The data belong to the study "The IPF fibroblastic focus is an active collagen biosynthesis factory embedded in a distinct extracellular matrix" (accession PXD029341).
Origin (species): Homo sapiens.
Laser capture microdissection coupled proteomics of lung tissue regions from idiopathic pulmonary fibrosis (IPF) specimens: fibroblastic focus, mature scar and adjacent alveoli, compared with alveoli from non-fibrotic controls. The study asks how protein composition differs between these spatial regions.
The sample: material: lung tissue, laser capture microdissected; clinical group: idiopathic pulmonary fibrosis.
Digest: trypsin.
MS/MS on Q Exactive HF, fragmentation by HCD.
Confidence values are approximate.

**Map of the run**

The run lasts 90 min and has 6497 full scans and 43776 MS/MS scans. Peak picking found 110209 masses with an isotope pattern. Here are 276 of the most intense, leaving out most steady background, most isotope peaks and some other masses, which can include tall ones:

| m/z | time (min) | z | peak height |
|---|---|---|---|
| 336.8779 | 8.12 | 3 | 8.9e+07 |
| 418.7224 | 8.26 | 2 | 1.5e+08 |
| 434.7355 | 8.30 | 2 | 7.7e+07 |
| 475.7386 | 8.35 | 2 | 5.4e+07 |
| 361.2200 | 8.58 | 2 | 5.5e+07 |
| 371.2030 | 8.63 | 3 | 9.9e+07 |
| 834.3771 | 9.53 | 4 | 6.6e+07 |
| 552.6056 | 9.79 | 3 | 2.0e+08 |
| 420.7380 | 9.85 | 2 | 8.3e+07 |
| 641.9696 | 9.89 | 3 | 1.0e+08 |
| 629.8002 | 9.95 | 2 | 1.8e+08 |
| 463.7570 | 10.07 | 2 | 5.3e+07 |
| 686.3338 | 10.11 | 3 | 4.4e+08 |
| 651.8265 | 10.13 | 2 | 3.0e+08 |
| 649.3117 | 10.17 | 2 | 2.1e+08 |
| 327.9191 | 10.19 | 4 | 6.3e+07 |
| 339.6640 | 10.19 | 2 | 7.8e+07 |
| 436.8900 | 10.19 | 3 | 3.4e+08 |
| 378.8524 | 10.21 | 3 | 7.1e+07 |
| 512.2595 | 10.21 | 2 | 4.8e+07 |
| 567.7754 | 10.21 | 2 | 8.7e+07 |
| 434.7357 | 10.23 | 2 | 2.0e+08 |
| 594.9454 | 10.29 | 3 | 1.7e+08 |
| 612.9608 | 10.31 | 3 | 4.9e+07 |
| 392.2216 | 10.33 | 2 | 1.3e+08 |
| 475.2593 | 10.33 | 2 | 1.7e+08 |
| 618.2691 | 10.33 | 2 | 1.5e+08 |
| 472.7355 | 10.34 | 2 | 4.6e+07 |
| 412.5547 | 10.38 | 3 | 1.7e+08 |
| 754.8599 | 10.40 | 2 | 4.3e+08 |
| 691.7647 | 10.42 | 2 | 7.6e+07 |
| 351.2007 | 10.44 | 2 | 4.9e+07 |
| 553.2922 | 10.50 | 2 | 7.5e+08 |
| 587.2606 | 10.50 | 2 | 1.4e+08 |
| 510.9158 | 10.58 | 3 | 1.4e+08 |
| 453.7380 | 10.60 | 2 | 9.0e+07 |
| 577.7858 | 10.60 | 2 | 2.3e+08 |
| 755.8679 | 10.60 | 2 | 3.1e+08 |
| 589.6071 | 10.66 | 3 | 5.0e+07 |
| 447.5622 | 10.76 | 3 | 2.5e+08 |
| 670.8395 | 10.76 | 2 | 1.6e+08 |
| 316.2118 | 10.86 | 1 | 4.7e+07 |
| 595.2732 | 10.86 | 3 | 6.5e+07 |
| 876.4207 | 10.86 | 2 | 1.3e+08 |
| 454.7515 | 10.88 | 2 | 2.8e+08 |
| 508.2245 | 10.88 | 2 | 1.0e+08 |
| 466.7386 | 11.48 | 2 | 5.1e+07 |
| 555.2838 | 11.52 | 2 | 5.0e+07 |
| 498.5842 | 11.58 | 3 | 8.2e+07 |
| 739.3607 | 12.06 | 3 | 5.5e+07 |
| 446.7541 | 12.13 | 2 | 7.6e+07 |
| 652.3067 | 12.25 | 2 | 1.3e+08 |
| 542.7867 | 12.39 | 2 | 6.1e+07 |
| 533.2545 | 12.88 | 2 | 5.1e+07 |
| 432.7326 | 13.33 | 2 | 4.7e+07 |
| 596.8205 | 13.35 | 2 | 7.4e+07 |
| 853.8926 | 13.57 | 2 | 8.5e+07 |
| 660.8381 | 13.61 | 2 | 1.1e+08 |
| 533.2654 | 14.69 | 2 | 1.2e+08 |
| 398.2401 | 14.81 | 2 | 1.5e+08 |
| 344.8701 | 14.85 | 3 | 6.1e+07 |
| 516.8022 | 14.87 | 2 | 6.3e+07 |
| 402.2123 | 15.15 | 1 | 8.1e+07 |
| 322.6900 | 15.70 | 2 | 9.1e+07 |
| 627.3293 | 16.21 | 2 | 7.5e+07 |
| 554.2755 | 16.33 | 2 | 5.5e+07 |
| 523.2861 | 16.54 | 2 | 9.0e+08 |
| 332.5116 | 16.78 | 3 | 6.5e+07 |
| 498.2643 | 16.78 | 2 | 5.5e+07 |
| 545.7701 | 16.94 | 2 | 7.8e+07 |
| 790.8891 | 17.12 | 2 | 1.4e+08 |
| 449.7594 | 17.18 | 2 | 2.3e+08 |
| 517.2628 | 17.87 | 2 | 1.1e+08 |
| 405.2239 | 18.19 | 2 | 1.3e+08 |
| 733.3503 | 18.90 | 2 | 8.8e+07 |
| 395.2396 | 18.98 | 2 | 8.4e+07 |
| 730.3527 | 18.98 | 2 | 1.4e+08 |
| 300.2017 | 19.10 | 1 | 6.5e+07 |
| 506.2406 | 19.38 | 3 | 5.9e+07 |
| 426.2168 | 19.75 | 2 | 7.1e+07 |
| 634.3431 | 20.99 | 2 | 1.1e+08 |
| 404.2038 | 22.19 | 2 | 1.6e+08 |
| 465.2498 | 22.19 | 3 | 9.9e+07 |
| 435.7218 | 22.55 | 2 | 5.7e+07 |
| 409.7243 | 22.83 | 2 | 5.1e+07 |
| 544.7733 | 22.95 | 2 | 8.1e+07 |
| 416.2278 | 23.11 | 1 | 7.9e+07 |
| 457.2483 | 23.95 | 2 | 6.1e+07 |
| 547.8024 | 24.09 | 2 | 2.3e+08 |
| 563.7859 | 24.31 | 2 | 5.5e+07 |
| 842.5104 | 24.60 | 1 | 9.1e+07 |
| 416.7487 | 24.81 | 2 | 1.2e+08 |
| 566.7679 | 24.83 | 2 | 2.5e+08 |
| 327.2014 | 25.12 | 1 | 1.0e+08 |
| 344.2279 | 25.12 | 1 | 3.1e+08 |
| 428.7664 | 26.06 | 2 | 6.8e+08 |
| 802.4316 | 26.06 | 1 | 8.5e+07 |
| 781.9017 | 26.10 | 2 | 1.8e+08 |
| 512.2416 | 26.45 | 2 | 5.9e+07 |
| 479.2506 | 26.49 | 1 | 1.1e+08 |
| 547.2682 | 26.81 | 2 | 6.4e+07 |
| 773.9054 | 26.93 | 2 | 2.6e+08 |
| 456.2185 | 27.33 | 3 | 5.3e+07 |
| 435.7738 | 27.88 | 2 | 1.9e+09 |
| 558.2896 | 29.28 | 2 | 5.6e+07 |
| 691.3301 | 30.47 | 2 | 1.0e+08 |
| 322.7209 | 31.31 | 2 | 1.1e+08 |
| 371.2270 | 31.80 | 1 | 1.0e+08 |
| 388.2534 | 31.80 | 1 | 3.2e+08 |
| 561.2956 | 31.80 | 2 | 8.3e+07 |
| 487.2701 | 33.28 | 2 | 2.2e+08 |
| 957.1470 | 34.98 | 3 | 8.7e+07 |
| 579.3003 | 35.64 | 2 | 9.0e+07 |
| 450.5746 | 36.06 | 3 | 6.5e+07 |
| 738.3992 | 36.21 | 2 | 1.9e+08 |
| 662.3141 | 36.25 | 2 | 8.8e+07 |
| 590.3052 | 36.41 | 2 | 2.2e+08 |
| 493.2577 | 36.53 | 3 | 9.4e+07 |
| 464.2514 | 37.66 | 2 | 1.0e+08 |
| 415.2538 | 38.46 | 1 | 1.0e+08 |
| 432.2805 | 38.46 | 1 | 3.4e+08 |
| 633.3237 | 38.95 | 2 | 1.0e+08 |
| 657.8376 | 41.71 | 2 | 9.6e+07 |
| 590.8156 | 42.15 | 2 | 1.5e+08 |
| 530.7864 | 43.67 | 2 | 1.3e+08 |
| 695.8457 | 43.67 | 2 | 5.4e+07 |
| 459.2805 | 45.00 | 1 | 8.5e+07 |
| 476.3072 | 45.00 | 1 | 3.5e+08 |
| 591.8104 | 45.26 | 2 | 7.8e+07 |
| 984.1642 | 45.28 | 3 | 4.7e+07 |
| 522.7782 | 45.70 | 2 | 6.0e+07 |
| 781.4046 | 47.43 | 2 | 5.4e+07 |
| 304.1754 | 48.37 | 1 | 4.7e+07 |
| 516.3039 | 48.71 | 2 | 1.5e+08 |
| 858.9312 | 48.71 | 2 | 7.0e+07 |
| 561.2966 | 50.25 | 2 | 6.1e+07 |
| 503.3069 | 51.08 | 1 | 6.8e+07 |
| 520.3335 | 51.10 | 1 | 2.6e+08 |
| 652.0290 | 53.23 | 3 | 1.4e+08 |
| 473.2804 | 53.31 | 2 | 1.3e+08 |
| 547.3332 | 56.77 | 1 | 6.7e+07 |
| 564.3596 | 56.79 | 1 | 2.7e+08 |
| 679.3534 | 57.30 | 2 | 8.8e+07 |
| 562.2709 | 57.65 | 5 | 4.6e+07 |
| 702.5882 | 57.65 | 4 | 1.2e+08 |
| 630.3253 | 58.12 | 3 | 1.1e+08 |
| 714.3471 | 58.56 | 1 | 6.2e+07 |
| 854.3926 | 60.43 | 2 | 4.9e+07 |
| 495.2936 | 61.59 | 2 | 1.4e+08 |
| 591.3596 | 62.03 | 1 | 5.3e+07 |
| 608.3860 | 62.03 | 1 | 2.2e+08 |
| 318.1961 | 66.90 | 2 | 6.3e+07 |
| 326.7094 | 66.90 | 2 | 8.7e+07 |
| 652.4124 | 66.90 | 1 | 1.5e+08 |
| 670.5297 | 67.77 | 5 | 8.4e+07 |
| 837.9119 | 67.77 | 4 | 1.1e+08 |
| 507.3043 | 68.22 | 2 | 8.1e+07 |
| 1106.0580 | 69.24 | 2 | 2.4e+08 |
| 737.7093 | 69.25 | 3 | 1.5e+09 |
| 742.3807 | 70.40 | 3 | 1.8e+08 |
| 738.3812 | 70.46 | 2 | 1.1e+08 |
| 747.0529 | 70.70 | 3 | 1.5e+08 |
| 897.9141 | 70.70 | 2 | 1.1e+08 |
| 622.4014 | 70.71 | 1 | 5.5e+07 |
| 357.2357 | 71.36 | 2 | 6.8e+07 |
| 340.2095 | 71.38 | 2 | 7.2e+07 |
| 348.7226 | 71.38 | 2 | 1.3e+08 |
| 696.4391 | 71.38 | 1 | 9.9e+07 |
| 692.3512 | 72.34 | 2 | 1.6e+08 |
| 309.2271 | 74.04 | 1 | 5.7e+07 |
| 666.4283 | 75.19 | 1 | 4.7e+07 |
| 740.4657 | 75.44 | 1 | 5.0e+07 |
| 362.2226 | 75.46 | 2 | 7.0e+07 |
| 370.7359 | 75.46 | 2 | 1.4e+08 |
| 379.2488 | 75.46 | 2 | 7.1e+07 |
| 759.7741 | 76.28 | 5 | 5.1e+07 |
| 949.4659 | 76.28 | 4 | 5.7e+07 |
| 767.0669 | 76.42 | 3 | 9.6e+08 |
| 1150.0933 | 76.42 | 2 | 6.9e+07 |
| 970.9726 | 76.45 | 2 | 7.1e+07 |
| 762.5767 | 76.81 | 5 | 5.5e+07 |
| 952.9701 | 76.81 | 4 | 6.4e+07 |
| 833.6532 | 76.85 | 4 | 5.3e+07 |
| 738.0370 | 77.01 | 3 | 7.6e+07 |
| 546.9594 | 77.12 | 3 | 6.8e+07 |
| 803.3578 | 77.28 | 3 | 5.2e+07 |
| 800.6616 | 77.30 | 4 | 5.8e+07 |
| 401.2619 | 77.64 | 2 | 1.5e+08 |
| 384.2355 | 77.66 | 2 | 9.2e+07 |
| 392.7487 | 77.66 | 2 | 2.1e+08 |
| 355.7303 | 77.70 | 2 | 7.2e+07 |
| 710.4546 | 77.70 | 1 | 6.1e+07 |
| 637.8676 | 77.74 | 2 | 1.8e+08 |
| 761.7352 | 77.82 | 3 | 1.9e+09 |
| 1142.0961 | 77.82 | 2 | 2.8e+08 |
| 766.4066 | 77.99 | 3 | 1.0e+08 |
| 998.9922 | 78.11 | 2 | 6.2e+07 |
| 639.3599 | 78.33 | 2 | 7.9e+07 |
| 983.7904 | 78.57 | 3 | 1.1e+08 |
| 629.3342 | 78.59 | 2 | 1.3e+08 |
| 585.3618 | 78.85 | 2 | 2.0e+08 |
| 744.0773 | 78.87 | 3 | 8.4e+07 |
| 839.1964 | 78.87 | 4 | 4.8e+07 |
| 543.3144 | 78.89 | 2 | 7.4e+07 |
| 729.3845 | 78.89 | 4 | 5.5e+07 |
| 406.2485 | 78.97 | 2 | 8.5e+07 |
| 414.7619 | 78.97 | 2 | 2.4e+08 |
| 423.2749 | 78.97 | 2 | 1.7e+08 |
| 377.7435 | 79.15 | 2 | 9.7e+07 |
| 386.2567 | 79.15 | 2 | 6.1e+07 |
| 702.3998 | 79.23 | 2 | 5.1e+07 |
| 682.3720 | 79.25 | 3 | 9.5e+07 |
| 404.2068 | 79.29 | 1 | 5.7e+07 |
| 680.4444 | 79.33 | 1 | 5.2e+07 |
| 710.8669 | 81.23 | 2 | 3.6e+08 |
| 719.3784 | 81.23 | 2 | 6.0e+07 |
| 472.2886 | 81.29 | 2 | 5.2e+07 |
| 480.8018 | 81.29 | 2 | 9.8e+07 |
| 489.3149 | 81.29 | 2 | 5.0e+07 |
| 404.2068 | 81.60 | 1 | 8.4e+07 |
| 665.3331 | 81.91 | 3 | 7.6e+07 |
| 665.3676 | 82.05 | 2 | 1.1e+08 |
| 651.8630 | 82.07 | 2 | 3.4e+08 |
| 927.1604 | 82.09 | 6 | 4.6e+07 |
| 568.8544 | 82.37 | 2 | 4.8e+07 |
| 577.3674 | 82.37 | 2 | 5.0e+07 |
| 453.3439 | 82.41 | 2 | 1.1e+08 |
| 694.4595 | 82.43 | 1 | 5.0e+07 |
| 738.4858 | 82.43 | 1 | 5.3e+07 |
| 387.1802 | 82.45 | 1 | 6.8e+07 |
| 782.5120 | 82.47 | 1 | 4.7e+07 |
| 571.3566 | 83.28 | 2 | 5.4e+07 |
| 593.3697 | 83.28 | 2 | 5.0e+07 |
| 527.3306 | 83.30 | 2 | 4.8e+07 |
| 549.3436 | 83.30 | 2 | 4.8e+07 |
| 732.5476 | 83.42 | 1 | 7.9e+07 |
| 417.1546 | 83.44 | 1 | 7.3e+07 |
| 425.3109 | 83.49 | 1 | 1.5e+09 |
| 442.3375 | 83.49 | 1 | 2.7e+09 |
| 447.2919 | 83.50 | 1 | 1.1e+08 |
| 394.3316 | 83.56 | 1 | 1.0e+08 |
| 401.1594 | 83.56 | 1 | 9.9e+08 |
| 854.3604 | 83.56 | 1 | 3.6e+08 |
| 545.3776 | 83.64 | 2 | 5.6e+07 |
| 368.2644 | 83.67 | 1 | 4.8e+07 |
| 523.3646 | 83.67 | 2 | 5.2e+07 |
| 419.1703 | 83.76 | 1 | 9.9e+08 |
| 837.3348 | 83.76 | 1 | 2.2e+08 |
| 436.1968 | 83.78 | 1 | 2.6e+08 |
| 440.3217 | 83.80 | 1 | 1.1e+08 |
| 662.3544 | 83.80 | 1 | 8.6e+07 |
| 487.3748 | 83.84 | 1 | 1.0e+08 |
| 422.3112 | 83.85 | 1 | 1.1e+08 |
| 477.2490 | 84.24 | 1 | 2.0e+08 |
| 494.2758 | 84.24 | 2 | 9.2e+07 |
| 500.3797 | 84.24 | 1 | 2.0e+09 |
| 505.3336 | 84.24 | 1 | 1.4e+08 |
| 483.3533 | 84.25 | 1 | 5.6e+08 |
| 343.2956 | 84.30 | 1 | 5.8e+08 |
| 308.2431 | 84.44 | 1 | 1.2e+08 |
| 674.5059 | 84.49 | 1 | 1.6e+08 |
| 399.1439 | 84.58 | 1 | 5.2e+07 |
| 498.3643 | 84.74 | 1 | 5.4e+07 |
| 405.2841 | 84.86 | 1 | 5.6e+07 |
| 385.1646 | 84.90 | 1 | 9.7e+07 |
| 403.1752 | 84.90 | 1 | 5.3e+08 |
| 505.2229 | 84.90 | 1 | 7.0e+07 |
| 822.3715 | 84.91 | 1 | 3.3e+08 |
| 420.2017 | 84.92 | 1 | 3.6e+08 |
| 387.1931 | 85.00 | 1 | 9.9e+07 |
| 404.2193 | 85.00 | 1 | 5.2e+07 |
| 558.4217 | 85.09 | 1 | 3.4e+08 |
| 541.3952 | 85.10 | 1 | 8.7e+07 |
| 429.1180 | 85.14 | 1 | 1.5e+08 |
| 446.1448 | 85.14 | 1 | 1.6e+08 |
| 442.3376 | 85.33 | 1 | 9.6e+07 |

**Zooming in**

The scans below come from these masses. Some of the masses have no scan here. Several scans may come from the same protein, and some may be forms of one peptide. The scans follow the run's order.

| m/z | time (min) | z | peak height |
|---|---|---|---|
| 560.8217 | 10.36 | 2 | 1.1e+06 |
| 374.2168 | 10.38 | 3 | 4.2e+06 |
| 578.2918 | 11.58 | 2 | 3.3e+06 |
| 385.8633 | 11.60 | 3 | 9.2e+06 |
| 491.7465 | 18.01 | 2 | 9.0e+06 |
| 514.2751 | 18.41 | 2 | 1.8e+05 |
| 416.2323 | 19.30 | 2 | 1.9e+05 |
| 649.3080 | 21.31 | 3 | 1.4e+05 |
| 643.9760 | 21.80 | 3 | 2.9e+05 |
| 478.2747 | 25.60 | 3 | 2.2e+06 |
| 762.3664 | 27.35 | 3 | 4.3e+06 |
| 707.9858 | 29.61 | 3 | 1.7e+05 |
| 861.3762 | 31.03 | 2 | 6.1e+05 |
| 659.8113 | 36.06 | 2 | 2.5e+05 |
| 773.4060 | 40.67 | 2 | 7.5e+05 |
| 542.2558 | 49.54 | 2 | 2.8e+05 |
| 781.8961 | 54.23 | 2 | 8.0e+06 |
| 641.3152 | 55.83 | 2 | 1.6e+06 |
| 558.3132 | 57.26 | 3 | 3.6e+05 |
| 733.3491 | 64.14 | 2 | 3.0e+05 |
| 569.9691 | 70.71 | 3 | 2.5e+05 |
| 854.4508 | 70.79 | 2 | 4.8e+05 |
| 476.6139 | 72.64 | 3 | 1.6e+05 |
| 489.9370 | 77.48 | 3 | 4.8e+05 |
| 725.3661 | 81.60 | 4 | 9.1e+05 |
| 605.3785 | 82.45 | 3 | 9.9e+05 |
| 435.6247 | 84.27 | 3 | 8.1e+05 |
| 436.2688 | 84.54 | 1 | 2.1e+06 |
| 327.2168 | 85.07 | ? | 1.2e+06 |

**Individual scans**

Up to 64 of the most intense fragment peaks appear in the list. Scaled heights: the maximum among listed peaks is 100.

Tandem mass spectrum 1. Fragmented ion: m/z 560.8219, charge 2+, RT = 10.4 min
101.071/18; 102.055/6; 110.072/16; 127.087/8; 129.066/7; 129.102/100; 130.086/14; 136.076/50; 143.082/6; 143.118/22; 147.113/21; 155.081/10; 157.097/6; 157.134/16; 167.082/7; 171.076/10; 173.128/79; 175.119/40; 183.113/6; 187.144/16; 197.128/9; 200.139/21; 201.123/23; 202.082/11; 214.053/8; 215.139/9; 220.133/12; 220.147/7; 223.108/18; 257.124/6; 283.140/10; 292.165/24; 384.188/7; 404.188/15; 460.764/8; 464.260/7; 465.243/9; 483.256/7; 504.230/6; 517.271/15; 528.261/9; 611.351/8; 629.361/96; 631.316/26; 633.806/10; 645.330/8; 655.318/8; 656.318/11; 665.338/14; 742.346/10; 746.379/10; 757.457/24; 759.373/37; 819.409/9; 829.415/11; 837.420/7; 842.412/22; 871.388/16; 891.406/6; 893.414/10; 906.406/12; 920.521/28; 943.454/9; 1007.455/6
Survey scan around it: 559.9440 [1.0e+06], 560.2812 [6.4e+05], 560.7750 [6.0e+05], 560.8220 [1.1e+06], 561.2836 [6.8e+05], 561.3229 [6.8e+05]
Proposed peptides:
1) SIYKPGQTVK (prob. 0.90)
Source protein: Alpha-2-macroglobulin (A2M, P01023)
Labelled peaks: 101.071 imm(Q) | 129.102 y1-18 | 130.086 y1-17 | 136.076 imm(Y) | 147.113 y1 | 173.128 a2 | 183.113 b2-18 | 201.123 b2 | 283.140 int PGQ | 384.188 int PGQT | 460.764 y8^2 | 483.256 int PGQTV | 611.351 y6-18 | 629.361 y6 | 757.457 y7 | 920.521 y8
Probably mixed in: ITM(ox)QNLNDR/2 at m/z 560.77, with 175.119 y1 | 215.139 b2 | 404.188 y3 | 517.271 y4 | 631.316 y5 | 759.373 y6 | 906.406 y7 | 1007.455 y8

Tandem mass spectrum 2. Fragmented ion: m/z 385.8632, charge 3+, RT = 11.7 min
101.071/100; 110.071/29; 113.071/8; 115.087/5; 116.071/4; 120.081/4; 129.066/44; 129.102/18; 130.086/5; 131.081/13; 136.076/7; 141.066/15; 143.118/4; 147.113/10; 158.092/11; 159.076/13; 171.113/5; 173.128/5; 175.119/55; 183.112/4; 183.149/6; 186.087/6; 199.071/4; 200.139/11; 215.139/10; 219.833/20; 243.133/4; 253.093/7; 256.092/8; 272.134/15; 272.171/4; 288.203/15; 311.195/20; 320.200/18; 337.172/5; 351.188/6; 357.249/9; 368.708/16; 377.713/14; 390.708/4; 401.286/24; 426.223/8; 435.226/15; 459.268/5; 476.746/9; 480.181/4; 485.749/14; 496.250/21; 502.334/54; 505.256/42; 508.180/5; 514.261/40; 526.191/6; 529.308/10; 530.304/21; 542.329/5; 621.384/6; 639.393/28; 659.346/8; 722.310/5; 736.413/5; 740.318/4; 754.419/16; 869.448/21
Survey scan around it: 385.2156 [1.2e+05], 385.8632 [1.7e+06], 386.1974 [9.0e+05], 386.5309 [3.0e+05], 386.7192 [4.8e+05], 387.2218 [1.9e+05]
Proposed peptides:
1) GAGTDDHTLIR (prob. 0.99)
Source protein: Annexin A5 (ANXA5, P08758)
Labelled peaks: 101.071 a2 | 110.071 imm(H) | 129.066 b2 | 131.081 int GT-28 | 141.066 int GT-18 | 158.092 a3 | 159.076 int GT | 175.119 y1 | 186.087 b3 | 215.139 int TL | 253.093 int DH | 288.203 y2 | 311.195 y5-18^2 | 320.200 y5^2 | 368.708 y6-18^2 | 377.713 y6^2 | 401.286 y3 | 426.223 y7-18^2 | 435.226 y7^2 | 476.746 y8-18^2 | 485.749 y8^2 | 502.334 y4 | 505.256 y9-18^2 | 514.261 y9^2 | 621.384 y5-18 | 639.393 y5 | 736.413 y6-18 | 754.419 y6 | 869.448 y7

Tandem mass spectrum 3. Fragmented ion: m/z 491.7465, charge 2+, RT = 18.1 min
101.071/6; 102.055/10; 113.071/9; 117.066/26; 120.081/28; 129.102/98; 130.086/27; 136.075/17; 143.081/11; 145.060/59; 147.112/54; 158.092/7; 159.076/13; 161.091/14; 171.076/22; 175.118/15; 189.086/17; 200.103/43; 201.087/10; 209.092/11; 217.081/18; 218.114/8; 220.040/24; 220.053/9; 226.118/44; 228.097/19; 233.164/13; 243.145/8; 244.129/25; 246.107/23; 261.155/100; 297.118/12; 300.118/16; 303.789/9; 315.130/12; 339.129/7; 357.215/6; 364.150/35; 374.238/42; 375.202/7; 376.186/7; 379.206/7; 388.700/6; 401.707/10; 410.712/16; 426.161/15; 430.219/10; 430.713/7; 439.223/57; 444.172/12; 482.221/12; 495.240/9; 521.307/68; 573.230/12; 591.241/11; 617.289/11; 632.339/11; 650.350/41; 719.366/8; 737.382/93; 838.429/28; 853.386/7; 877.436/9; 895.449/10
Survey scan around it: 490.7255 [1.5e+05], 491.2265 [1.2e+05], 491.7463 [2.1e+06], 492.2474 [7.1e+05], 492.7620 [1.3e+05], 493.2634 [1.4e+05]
Proposed peptides:
1) SGTSEFLNK (prob. 0.99)
Source protein: Endoplasmin (HSP90B1, P14625)
Labelled peaks: 102.055 imm(E) | 117.066 a2 | 120.081 imm(F) | 129.102 y1-18 | 130.086 y1-17 | 145.060 b2 | 147.112 y1 | 159.076 int GT | 161.091 int TS-28 | 171.076 int TS-18 | 189.086 int TS | 217.081 int SE | 218.114 a3 | 228.097 b3-18 | 243.145 y2-18 | 244.129 y2-17 | 246.107 b3 | 261.155 y2 | 315.130 b4-18 | 357.215 y3-17 | 364.150 int SEF | 374.238 y3 | 375.202 int FLN | 410.712 y7-18^2 | 439.223 y8-18^2 | 444.172 b5-18 | 521.307 y4 | 591.241 b6-18 | 632.339 y5-18 | 650.350 y5 | 719.366 y6-18 | 737.382 y6 | 838.429 y7 | 877.436 y8-18 | 895.449 y8

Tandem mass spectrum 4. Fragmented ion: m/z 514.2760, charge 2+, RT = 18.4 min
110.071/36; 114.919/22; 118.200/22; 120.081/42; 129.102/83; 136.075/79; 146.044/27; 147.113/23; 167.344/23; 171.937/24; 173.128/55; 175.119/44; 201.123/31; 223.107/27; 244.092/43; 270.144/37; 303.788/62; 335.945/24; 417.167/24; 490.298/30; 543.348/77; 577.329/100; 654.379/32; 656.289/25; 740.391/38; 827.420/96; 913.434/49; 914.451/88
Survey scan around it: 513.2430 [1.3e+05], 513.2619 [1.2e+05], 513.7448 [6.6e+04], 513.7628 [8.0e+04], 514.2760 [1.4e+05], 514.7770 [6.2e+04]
Proposed peptides:
1) LSSYSTTIR (prob. 0.99)
Source protein: Cytochrome P450 7B1 (CYP7B1, O75881)
Labelled peaks: 136.075 imm(Y) | 173.128 a2 | 175.119 y1 | 201.123 b2 | 270.144 b3-18 | 490.298 y4 | 577.329 y5 | 740.391 y6 | 827.420 y7 | 914.451 y8

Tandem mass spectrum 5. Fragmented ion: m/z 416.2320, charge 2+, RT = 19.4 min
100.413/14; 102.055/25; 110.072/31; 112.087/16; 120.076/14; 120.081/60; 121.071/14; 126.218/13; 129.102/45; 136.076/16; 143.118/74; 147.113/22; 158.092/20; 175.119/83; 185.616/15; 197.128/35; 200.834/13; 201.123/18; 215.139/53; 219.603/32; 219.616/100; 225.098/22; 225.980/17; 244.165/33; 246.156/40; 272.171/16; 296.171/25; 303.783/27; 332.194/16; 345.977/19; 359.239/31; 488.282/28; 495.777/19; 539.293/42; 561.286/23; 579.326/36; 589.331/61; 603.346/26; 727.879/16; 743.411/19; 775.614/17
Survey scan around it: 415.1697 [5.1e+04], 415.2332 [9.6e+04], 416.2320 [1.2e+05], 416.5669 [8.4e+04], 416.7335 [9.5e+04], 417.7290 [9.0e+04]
Proposed peptides:
1) TLEEAIR (prob. 0.50)
2) ELTELAR (prob. 0.20)
The fragments do not clearly separate these candidates.
Source protein: Annexin A11 (ANXA11, P50995) (or a close relative), if the peptide is right
Labelled peaks (best match): 102.055 imm(E) | 112.087 imm(R-17) | 158.092 y1-17 | 175.119 y1 | 197.128 b2-18 | 215.139 b2 | 359.239 y3 | 488.282 y4

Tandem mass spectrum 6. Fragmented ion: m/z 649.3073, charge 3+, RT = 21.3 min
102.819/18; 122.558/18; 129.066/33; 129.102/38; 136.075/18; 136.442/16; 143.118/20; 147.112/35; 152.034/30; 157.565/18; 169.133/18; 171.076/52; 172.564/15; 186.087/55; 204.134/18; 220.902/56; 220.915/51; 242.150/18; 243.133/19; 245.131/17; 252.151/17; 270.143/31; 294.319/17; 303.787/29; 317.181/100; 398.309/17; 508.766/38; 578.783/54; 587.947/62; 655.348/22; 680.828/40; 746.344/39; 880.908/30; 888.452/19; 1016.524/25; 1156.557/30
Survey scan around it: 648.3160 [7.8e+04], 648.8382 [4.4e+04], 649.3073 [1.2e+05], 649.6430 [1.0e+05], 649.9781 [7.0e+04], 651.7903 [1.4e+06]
Proposed peptides:
1) GQP(ox)GVMGFP(ox)GP(ox)KGANGEP(ox)GK (prob. 0.40)
Source protein: Collagen alpha-1(II) chain (COL2A1, P02458), if the peptide is right
Labelled peaks: 129.102 y1-18 | 147.112 y1 | 186.087 b2 | 204.134 y2 | 270.143 int P(ox)GV | 317.181 y3 | 578.783 y12^2 | 680.828 y14^2 | 746.344 y15^2 | 880.908 y18^2 | 1156.557 y12

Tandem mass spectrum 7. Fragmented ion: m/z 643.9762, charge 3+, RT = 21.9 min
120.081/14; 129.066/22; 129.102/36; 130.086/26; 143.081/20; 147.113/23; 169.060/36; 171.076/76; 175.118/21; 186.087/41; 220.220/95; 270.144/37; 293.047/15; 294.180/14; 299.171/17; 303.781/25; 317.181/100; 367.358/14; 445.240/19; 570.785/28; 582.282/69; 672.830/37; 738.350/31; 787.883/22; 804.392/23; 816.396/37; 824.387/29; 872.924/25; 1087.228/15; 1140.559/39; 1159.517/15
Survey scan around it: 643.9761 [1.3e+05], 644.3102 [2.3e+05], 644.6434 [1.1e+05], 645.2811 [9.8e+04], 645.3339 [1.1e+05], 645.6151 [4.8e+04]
Proposed peptides:
1) GQP(ox)GVMGFP(ox)GPKGANGEP(ox)GK (prob. 0.35)
Source protein: Collagen alpha-1(II) chain (COL2A1, P02458), if the peptide is right
Labelled peaks: 120.081 imm(F) | 129.066 int GA | 129.102 y1-18 | 130.086 y1-17 | 143.081 int P(ox)G-28 | 147.113 y1 | 169.060 b2-17 | 171.076 int P(ox)G | 186.087 b2 | 270.144 int P(ox)GV | 299.171 y3-18 | 317.181 y3 | 570.785 y12^2 | 582.282 y18^3 | 672.830 y14^2 | 738.350 y15^2 | 787.883 y16^2 | 816.396 y17^2 | 872.924 y18^2 | 1140.559 y12

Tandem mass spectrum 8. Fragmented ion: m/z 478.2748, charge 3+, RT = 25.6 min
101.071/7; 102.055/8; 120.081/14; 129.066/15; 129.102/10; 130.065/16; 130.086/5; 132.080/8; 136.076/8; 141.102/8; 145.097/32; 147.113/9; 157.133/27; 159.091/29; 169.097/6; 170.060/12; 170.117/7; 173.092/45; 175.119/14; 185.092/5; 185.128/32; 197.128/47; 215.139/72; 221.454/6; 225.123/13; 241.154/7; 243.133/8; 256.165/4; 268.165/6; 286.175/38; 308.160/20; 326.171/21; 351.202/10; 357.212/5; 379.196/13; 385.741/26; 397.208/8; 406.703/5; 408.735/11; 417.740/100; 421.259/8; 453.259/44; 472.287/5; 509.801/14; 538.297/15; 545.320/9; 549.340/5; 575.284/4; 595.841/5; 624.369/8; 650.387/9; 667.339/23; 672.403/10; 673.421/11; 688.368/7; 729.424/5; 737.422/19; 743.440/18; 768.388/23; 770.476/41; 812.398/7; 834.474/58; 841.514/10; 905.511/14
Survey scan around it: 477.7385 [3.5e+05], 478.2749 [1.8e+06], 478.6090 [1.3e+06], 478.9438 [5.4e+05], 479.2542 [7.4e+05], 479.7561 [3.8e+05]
Proposed peptides:
1) TELALAKNYPGKK (prob. 0.80)
Source protein: Meiosis-specific coiled-coil domain-containing protein MEIOC (MEIOC, A2RUB1), if the peptide is right
Labelled peaks: 102.055 imm(E) | 129.102 y1-18 | 130.086 y1-17 | 136.076 imm(Y) | 147.113 y1 | 256.165 int ALA | 326.171 b3-18 | 397.208 b4-18 | 417.740 y7^2 | 453.259 y8^2 | 509.801 y9^2 | 545.320 y10^2 | 834.474 y7 | 905.511 y8

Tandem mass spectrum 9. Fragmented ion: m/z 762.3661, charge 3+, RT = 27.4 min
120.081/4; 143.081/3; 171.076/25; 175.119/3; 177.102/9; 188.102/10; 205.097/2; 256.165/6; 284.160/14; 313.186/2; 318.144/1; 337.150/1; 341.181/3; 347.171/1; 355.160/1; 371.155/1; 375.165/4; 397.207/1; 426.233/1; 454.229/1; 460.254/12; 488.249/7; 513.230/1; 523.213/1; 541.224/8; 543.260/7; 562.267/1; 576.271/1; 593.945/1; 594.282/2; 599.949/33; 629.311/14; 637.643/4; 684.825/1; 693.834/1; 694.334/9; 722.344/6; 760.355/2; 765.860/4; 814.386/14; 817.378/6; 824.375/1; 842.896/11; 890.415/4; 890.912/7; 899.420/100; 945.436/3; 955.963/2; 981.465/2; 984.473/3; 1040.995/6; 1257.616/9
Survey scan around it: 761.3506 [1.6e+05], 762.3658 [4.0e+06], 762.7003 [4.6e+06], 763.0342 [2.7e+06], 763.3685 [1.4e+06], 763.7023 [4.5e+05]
Proposed peptides: unknown

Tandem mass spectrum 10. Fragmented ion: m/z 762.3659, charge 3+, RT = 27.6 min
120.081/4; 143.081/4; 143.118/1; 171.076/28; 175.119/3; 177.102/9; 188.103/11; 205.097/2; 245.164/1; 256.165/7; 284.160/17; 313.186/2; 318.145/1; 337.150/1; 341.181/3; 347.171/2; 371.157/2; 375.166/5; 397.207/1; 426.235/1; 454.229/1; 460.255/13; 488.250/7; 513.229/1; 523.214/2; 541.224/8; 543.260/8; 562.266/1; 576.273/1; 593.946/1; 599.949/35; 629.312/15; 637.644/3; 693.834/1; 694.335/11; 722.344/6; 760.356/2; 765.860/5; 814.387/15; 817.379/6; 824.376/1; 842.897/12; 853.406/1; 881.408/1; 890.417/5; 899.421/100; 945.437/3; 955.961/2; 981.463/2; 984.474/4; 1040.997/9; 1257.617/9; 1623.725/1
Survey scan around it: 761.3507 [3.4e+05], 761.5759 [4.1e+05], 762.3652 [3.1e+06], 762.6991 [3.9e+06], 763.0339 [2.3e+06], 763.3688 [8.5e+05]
Proposed peptides: unknown

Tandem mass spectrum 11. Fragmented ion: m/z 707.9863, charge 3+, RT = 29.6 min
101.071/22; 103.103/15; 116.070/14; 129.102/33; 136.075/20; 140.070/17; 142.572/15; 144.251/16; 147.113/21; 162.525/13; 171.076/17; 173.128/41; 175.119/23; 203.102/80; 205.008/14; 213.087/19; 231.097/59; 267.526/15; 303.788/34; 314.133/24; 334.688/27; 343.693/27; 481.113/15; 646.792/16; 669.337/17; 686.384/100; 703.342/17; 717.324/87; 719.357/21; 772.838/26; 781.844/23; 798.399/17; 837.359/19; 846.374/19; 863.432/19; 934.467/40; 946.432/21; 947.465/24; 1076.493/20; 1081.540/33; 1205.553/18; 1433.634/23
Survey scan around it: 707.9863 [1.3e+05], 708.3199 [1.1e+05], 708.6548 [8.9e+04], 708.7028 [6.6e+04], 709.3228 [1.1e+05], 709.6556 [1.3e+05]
Proposed peptides:
1) TETVEEPMEEEEAAK(me)EEK (prob. 0.50)
2) TETVEEPMEEE(me)EAAKEEK (prob. 0.10)
3) TETVEEPMEEEE(me)AAKEEK (prob. 0.10)
4) TETVEEPMEEEEAAKE(me)EK (prob. 0.10)
The fragments leave the site open.
Source protein: Endoplasmin (HSP90B1, P14625), if the peptide is right
Labelled peaks (best match): 129.102 y1-18 | 147.113 y1 | 203.102 y3^2 | 213.087 b2-18 | 231.097 b2 | 314.133 b3-18 | 717.324 y12^2 | 772.838 y13-18^2 | 781.844 y13^2 | 837.359 y14-18^2 | 846.374 y14^2 | 946.432 y16^2 | 947.465 y8 | 1076.493 y9 | 1205.553 y10 | 1433.634 y12

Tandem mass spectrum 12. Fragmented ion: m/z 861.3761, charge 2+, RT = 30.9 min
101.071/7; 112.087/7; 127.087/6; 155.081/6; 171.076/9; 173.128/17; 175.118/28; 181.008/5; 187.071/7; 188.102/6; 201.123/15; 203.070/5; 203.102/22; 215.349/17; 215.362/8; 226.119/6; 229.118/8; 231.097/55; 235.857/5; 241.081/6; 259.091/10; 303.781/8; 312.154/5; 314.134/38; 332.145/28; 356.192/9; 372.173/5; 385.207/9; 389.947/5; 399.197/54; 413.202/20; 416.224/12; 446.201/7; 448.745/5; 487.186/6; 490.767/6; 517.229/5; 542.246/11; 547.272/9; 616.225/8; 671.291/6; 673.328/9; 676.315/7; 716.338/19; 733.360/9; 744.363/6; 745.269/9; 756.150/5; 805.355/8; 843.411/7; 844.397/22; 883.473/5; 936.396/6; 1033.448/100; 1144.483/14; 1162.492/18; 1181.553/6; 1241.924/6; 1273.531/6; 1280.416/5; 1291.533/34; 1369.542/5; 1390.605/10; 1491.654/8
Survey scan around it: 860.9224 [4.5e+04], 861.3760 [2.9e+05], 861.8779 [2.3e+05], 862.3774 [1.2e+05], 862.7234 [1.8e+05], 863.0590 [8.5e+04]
Proposed peptides:
1) TETVEEPMEEEEAAK (prob. 0.99)
Source protein: Endoplasmin (HSP90B1, P14625)
Labelled peaks: 201.123 y2-17 | 203.102 a2 | 229.118 int VE | 231.097 b2 | 241.081 int EE-18 | 259.091 int EE | 314.134 b3-18 | 332.145 b3 | 413.202 b4-18 | 487.186 int EEPM | 517.229 y9^2 | 542.246 b5-18 | 547.272 y5 | 616.225 int PMEEE | 671.291 b6-18 | 676.315 y6 | 745.269 int PMEEEE | 805.355 y7 | 936.396 y8 | 1033.448 y9 | 1144.483 y10-18 | 1162.492 y10 | 1273.531 y11-18 | 1291.533 y11 | 1390.605 y12 | 1491.654 y13

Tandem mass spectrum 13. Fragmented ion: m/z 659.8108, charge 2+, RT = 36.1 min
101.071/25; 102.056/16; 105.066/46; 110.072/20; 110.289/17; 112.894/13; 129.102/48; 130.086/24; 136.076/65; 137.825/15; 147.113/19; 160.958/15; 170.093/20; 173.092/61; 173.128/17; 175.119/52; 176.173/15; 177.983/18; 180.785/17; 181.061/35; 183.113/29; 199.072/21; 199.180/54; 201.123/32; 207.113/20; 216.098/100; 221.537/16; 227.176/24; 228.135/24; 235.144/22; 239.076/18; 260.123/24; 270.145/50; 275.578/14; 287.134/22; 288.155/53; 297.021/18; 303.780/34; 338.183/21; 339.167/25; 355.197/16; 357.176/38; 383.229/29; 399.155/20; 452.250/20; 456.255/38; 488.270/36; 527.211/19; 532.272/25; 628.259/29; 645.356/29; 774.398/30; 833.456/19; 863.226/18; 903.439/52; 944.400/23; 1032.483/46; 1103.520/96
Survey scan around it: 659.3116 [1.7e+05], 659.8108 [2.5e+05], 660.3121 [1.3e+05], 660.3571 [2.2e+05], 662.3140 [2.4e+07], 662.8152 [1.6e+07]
Proposed peptides:
1) SQAEEEIDEIR (prob. 0.99)
Source protein: FK506-binding protein 15 (FKBP15, Q5T1M5)
Labelled peaks: 101.071 imm(Q) | 102.056 imm(E) | 175.119 y1 | 199.072 b2-17 | 216.098 b2 | 287.134 b3 | 399.155 b4-17 | 527.211 b5-18 | 532.272 y4 | 645.356 y5 | 774.398 y6 | 903.439 y7 | 1032.483 y8 | 1103.520 y9

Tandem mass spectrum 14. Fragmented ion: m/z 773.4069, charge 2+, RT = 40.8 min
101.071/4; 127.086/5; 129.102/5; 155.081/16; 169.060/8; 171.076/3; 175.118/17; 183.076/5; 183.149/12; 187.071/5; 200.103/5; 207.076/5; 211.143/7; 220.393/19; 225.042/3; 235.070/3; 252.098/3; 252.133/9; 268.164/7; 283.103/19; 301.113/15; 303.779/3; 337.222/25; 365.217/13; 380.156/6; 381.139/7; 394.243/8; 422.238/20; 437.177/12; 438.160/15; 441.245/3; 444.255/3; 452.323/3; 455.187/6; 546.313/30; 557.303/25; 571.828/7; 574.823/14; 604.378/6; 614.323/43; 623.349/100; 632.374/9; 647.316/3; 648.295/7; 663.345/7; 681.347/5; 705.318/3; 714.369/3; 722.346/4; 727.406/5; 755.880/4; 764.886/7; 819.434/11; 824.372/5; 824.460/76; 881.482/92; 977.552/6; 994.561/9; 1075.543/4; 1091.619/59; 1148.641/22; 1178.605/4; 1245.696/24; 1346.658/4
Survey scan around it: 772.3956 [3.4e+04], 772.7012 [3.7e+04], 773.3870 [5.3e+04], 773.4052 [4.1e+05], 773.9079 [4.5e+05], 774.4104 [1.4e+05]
Proposed peptides:
1) EGNPGPLGPIGP(ox)P(ox)GVR (prob. 0.75)
Source protein: Collagen alpha-2(V) chain (COL5A2, P05997), if the peptide is right
Labelled peaks: 127.086 int PG-28 | 155.081 int PG | 169.060 b2-18 | 171.076 int GP(ox) | 175.118 y1 | 183.149 int PL-28 | 187.071 b2 | 211.143 int PL | 252.133 int PGP | 268.164 int GPL | 283.103 b3-18 | 301.113 b3 | 365.217 int PGPL | 380.156 b4-18 | 381.139 b4-17 | 422.238 int PGPLG | 437.177 b5-18 | 438.160 b5-17 | 441.245 y9^2 | 444.255 y4 | 455.187 b5 | 546.313 y11^2 | 557.303 y5 | 574.823 y12^2 | 614.323 y6 | 623.349 y13^2 | 647.316 b7-18 | 648.295 b7-17 | 705.318 b8-17 | 722.346 b8 | 727.406 y7 | 764.886 precursor-17^2 | 824.460 y8 | 881.482 y9 | 994.561 y10 | 1091.619 y11 | 1148.641 y12 | 1245.696 y13

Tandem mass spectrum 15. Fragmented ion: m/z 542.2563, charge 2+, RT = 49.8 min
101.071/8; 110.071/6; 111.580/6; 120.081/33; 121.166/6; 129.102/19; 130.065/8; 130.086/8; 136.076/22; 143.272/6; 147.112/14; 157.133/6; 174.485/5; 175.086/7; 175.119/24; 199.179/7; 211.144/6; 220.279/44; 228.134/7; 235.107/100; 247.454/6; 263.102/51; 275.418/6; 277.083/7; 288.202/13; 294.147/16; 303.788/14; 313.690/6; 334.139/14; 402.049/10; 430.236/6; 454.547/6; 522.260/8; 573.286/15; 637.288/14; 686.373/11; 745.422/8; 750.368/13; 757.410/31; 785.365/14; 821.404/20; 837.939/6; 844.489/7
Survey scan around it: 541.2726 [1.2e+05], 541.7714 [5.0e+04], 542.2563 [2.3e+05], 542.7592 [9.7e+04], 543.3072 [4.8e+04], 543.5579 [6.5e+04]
Proposed peptides:
1) DFALDVEM(ox)K (prob. 0.99)
Source protein: Fibulin-2 (FBLN2, P98095)
Labelled peaks: 120.081 imm(F) | 129.102 y1-18 | 130.086 y1-17 | 147.112 y1 | 235.107 a2 | 263.102 b2 | 277.083 int EM(ox) | 294.147 y2 | 334.139 b3 | 522.260 y4 | 573.286 y5-64 | 637.288 y5 | 686.373 y6-64 | 750.368 y6 | 757.410 y7-64 | 821.404 y7

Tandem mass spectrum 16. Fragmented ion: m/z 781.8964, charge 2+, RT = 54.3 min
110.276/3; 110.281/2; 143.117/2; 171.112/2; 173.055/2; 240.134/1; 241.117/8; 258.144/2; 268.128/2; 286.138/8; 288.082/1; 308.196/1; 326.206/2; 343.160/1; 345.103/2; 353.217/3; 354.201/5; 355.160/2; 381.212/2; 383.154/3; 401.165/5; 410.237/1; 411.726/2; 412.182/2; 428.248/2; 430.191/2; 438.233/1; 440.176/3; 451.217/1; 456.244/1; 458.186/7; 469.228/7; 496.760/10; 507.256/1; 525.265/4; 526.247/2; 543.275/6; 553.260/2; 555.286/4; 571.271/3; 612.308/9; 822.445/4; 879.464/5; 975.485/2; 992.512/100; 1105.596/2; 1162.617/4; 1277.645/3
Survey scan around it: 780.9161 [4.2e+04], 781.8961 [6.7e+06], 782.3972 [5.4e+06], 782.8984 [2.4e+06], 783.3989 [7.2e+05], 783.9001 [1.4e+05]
Proposed peptides:
1) SYARSSNLIMHQR (prob. 0.40)
Source protein: Zinc finger protein 267 (ZNF267, Q14586), if the peptide is right
Labelled peaks: 428.248 int SNLI | 456.244 y7^2 | 496.760 b9^2 | 543.275 y9^2 | 553.260 y4-18 | 571.271 y4 | 975.485 b9-17 | 992.512 b9

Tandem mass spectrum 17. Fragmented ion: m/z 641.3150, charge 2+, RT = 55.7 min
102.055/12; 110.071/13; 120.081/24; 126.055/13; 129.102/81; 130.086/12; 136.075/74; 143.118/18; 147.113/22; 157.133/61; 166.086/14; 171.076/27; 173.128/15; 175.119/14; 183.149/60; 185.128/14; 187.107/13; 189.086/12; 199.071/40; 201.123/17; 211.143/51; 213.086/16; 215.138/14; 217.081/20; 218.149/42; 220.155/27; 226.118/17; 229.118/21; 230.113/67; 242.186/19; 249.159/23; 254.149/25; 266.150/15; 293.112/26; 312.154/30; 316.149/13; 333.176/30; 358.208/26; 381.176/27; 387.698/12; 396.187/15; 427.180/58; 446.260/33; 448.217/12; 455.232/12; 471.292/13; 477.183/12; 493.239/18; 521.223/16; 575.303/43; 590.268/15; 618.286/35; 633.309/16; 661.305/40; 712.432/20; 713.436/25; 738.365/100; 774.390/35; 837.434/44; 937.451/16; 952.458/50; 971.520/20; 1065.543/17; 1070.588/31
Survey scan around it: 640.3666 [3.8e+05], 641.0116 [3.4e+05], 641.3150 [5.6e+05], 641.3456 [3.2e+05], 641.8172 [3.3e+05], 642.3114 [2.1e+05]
Proposed peptides:
1) ESLDVYELDAK (prob. 0.99)
Source protein: Acid ceramidase (ASAH1, Q13510)
Labelled peaks: 102.055 a1 | 129.102 y1-18 | 130.086 y1-17 | 136.075 imm(Y) | 147.113 y1 | 189.086 a2 | 199.071 b2-18 | 201.123 y2-17 | 217.081 b2 | 218.149 y2 | 312.154 b3-18 | 316.149 y3-17 | 333.176 y3 | 427.180 b4-18 | 446.260 y4 | 521.223 int YELD | 575.303 y5 | 738.365 y6 | 837.434 y7 | 952.458 y8 | 1065.543 y9

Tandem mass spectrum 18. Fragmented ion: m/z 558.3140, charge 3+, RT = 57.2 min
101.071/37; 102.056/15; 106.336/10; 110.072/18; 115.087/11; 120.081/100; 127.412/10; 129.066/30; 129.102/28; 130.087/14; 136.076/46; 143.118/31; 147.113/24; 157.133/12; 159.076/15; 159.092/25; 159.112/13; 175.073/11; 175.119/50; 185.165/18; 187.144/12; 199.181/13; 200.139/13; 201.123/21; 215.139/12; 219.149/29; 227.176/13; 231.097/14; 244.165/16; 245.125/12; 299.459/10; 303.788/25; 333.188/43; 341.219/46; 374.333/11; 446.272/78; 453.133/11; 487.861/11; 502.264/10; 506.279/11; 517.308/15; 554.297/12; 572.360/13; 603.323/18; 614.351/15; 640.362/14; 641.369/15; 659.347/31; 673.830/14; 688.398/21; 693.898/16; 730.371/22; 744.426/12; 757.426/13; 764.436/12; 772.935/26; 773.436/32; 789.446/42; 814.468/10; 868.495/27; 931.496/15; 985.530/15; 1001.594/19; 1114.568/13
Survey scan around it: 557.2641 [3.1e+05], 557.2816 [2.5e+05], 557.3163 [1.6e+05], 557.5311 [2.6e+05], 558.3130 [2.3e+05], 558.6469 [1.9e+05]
Proposed peptides:
1) GAGTNEK(me)VLTEIIASR (prob. 0.85)
Source protein: Annexin A5 (ANXA5, P08758)
Labelled peaks: 101.071 a2 | 102.056 imm(E) | 129.066 b2 | 175.119 y1 | 245.125 y2-17 | 333.188 y3 | 446.272 y4 | 572.360 y10^2 | 688.398 y6 | 693.898 y12^2 | 744.426 y13^2 | 772.935 y14^2 | 773.436 y14^2 13C | 789.446 y7 | 985.530 b10 | 1001.594 y9 | 1114.568 b11

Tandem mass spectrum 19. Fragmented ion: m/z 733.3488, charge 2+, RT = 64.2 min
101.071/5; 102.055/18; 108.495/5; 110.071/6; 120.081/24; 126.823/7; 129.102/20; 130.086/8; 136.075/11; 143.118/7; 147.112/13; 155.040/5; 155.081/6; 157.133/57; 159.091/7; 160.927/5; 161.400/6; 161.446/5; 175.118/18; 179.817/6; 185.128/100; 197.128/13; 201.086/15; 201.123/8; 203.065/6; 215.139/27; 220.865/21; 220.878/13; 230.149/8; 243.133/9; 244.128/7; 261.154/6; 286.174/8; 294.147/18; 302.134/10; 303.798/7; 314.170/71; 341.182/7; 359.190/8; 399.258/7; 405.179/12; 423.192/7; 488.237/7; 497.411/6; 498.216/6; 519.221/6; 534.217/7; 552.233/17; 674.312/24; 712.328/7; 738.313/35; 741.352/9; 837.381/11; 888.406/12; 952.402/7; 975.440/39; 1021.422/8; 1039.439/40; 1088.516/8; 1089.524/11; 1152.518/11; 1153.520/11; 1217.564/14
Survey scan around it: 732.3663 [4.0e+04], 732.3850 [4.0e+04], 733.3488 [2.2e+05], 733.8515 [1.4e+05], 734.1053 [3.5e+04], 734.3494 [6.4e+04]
Proposed peptides:
1) LAEISDVWEEM(ox)K (prob. 0.99)
Source protein: Spectrin beta chain, non-erythrocytic 1 (SPTBN1, Q01082)
Labelled peaks: 102.055 imm(E) | 129.102 y1-18 | 130.086 y1-17 | 147.112 y1 | 157.133 a2 | 159.091 imm(W) | 185.128 b2 | 201.086 int AE | 201.123 int IS | 203.065 int SD | 215.139 int EI-28 | 230.149 y2-64 | 243.133 int EI | 286.174 a3 | 294.147 y2 | 302.134 int SDV | 314.170 b3 | 359.190 y3-64 | 405.179 y3-18 | 423.192 y3 | 488.237 y4-64 | 534.217 y4-18 | 552.233 y4 | 674.312 y5-64 | 738.313 y5 | 837.381 y6 | 888.406 y7-64 | 952.402 y7 | 975.440 y8-64 | 1021.422 y8-18 | 1039.439 y8 | 1088.516 y9-64 | 1152.518 y9 | 1153.520 y9 13C | 1217.564 y10-64

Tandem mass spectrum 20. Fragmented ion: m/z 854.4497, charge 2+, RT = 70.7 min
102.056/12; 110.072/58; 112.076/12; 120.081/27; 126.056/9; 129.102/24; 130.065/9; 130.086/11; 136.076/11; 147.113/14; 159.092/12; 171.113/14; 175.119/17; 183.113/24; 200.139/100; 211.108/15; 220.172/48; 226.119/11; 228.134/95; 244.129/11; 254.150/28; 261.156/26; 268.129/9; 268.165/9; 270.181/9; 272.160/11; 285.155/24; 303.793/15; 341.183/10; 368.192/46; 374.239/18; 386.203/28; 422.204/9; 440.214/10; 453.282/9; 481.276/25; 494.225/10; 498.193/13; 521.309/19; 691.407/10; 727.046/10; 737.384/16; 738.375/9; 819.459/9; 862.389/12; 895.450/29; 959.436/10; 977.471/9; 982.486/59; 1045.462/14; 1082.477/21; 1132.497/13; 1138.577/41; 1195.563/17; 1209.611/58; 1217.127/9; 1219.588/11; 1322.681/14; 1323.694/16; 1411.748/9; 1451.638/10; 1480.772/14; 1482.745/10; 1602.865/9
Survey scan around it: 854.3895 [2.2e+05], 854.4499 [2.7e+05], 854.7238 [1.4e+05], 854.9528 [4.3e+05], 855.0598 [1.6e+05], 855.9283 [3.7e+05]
Relative to scan 3, this peptide measures about 725.41 Da heavier. Recurring here: that scan's y1, y2, y3, y4, y6 and y8.
Proposed peptides:
1) NLGTIAK(fo)SGTSEFLNK (prob. 0.90)
Source protein: Endoplasmin (HSP90B1, P14625)
Labelled peaks: 102.056 imm(E) | 120.081 imm(F) | 129.102 y1-18 | 130.086 y1-17 | 147.113 y1 | 171.113 int LG | 200.139 a2 | 211.108 b2-17 | 228.134 b2 | 244.129 y2-17 | 254.150 int LGT-18 | 261.156 y2 | 268.129 b3-17 | 272.160 int LGT | 285.155 b3 | 368.192 b4-18 | 374.239 y3 | 386.203 b4 | 481.276 b5-18 | 521.309 y4 | 737.384 y6 | 895.450 y8 | 982.486 y9 | 1138.577 y10 | 1209.611 y11 | 1480.772 y14

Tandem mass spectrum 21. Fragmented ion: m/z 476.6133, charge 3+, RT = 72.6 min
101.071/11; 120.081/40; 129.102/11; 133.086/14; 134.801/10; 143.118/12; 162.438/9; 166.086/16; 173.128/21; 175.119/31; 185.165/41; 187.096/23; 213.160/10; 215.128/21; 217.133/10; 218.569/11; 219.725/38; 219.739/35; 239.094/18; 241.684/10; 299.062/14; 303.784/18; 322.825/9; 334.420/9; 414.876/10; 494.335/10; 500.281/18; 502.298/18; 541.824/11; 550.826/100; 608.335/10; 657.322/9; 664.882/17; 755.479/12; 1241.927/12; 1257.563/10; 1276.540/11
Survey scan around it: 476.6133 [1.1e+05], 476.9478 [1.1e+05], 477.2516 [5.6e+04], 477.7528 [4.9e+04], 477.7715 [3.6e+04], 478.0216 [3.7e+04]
Proposed peptides:
1) VLDPFTIK(me)PLDR (prob. 0.85)
Source protein: Transketolase (TKT, P29401)
Labelled peaks: 120.081 imm(F) | 175.119 y1 | 185.165 a2 | 213.160 b2 | 500.281 y4 | 502.298 y8^2 | 541.824 y9-18^2 | 550.826 y9^2 | 608.335 y10^2 | 664.882 y11^2 | 755.479 y6

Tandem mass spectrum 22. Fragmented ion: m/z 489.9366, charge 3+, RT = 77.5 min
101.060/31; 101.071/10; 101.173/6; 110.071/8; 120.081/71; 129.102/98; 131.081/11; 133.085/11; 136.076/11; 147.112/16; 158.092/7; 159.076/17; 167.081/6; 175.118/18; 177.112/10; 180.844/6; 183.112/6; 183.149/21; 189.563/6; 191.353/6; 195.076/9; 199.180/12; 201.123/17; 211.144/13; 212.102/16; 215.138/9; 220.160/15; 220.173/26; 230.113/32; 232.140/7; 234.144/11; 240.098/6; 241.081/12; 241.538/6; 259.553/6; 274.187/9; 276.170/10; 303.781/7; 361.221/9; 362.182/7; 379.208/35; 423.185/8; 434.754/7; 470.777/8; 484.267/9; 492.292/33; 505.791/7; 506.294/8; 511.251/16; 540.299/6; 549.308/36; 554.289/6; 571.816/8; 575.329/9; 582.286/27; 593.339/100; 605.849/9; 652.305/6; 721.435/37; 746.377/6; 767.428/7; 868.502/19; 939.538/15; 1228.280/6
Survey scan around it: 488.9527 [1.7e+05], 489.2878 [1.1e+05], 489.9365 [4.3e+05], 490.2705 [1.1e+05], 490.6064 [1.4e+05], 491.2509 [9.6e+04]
Proposed peptides:
1) QEISAAFKTLFGR (prob. 0.99)
Source protein: Annexin A5 (ANXA5, P08758)
Labelled peaks: 101.071 a1 | 120.081 imm(F) | 131.081 int SA-28 | 158.092 y1-17 | 159.076 int SA | 175.118 y1 | 183.112 int IS-18 | 201.123 int IS | 215.138 int TL | 230.113 a2 | 232.140 y2 | 240.098 b2-18 | 241.081 b2-17 | 276.170 int FK | 361.221 y6^2 | 362.182 y3-17 | 379.208 y3 | 434.754 y7^2 | 492.292 y4 | 505.791 y9^2 | 506.294 y9^2 13C | 511.251 b5-18 | 540.299 y10-18^2 | 549.308 y10^2 | 575.329 y5-18 | 582.286 b6-18 | 593.339 y5 | 605.849 y11^2 | 721.435 y6 | 868.502 y7 | 939.538 y8

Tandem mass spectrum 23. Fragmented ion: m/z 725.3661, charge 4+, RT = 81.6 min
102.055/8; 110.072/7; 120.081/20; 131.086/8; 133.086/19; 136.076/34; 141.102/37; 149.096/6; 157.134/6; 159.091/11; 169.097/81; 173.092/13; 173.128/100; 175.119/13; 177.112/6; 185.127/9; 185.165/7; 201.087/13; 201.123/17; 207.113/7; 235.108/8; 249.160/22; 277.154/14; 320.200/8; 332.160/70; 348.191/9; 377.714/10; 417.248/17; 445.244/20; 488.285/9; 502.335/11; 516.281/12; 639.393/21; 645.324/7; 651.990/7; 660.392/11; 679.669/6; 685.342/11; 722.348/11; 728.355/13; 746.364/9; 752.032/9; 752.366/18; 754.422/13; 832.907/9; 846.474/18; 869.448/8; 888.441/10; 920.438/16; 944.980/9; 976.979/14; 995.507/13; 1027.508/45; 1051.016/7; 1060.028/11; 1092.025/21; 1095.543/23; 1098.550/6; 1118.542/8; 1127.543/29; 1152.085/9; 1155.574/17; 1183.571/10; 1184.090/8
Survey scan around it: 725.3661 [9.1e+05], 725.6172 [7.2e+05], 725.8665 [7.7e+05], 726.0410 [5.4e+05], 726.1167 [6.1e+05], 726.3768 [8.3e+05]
Relative to scan 2, the neutral mass is about 1742.87 Da heavier. Shared peaks include scan 2's y1, y4, y5, y5^2, y6, y6^2 and y7.
Proposed peptides:
1) SIPAYLAETLYYAMK(fo)GAGTDDHTLIR (prob. 0.70)
Source protein: Annexin A5 (ANXA5, P08758), if the peptide is right
Labelled peaks: 102.055 imm(E) | 110.072 imm(H) | 136.076 imm(Y) | 141.102 int PA-28 | 157.134 int LA-28 | 169.097 int PA | 173.092 int AE-28 | 173.128 a2 | 175.119 y1 | 185.127 int LA | 201.087 int AE | 201.123 b2 | 207.113 int AY-28 | 235.108 int AY | 249.160 int YL-28 | 277.154 int YL | 320.200 y5^2 | 332.160 int PAY | 348.191 int AYL | 377.714 y6^2 | 445.244 int IPAY | 502.335 y4 | 516.281 int PAYLA | 639.393 y5 | 645.324 int PAYLAE | 685.342 y18^3 | 728.355 y19^3 | 752.032 y20^3 | 752.366 y20^3 13C | 754.422 y6 | 869.448 y7 | 920.438 y16^2 | 976.979 y17^2 | 1027.508 y9 | 1092.025 y19^2 | 1098.550 y10 | 1118.542 y20-18^2 | 1127.543 y20^2 | 1155.574 y11 | 1184.090 y21^2

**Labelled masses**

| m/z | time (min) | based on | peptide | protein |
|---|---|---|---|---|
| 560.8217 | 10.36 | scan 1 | SIYKPGQTVK | A2M |
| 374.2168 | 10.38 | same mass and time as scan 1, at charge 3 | SIYKPGQTVK | A2M |
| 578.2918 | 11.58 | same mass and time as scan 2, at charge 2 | GAGTDDHTLIR | ANXA5 |
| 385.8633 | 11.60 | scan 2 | GAGTDDHTLIR | ANXA5 |
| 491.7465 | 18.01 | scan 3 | SGTSEFLNK | HSP90B1 |
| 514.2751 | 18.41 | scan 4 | LSSYSTTIR | CYP7B1 |
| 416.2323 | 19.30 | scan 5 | TLEEAIR (uncertain) | ANXA11 (or a close relative), if the peptide is right |
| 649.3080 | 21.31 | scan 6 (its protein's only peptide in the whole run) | GQP(ox)GVMGFP(ox)GP(ox)KGANGEP(ox)GK (only a guess) | COL2A1, if the peptide is right (rests on one peptide) |
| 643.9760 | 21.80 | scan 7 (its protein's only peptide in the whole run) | GQP(ox)GVMGFP(ox)GPKGANGEP(ox)GK (only a guess) | COL2A1, if the peptide is right (rests on one peptide) |
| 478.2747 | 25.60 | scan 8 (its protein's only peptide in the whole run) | TELALAKNYPGKK (uncertain) | MEIOC, if the peptide is right (rests on one peptide) |
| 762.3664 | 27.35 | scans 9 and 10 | unlabelled | - |
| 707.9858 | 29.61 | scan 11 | TETVEEPMEEEEAAK(me)EEK (only a guess) | HSP90B1, if the peptide is right |
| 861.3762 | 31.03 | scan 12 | TETVEEPMEEEEAAK | HSP90B1 |
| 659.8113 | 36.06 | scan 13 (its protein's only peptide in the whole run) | SQAEEEIDEIR | FKBP15 (rests on one peptide) |
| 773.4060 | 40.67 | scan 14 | EGNPGPLGPIGP(ox)P(ox)GVR (uncertain) | COL5A2, if the peptide is right |
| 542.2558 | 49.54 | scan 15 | DFALDVEM(ox)K | FBLN2 |
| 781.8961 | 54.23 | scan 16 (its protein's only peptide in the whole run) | SYARSSNLIMHQR (only a guess) | ZNF267, if the peptide is right (rests on one peptide) |
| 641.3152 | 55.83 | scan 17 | ESLDVYELDAK | ASAH1 |
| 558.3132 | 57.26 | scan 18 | GAGTNEK(me)VLTEIIASR | ANXA5 |
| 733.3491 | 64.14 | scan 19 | LAEISDVWEEM(ox)K | SPTBN1 |
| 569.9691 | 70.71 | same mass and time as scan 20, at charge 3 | NLGTIAK(fo)SGTSEFLNK | HSP90B1 |
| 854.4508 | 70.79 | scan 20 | NLGTIAK(fo)SGTSEFLNK | HSP90B1 |
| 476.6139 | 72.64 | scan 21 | VLDPFTIK(me)PLDR | TKT |
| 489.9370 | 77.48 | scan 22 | QEISAAFKTLFGR | ANXA5 |
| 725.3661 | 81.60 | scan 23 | SIPAYLAETLYYAMK(fo)GAGTDDHTLIR (uncertain) | ANXA5, if the peptide is right |
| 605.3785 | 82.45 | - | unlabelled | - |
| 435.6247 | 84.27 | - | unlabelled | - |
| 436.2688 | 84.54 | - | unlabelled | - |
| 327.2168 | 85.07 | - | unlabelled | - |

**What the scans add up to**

- Scans 2, 18 and 22: 3 peptides of Annexin A5 (ANXA5, P08758). These scans cover residues 51-63, 102-117 and 261-271 of its 320 residues. Scan 23 may belong here too.
- Scans 3, 12 and 20: 3 peptides of Endoplasmin (HSP90B1, P14625). These scans cover residues 162-177 and 286-300 of its 803 residues. Scan 11 may belong here too.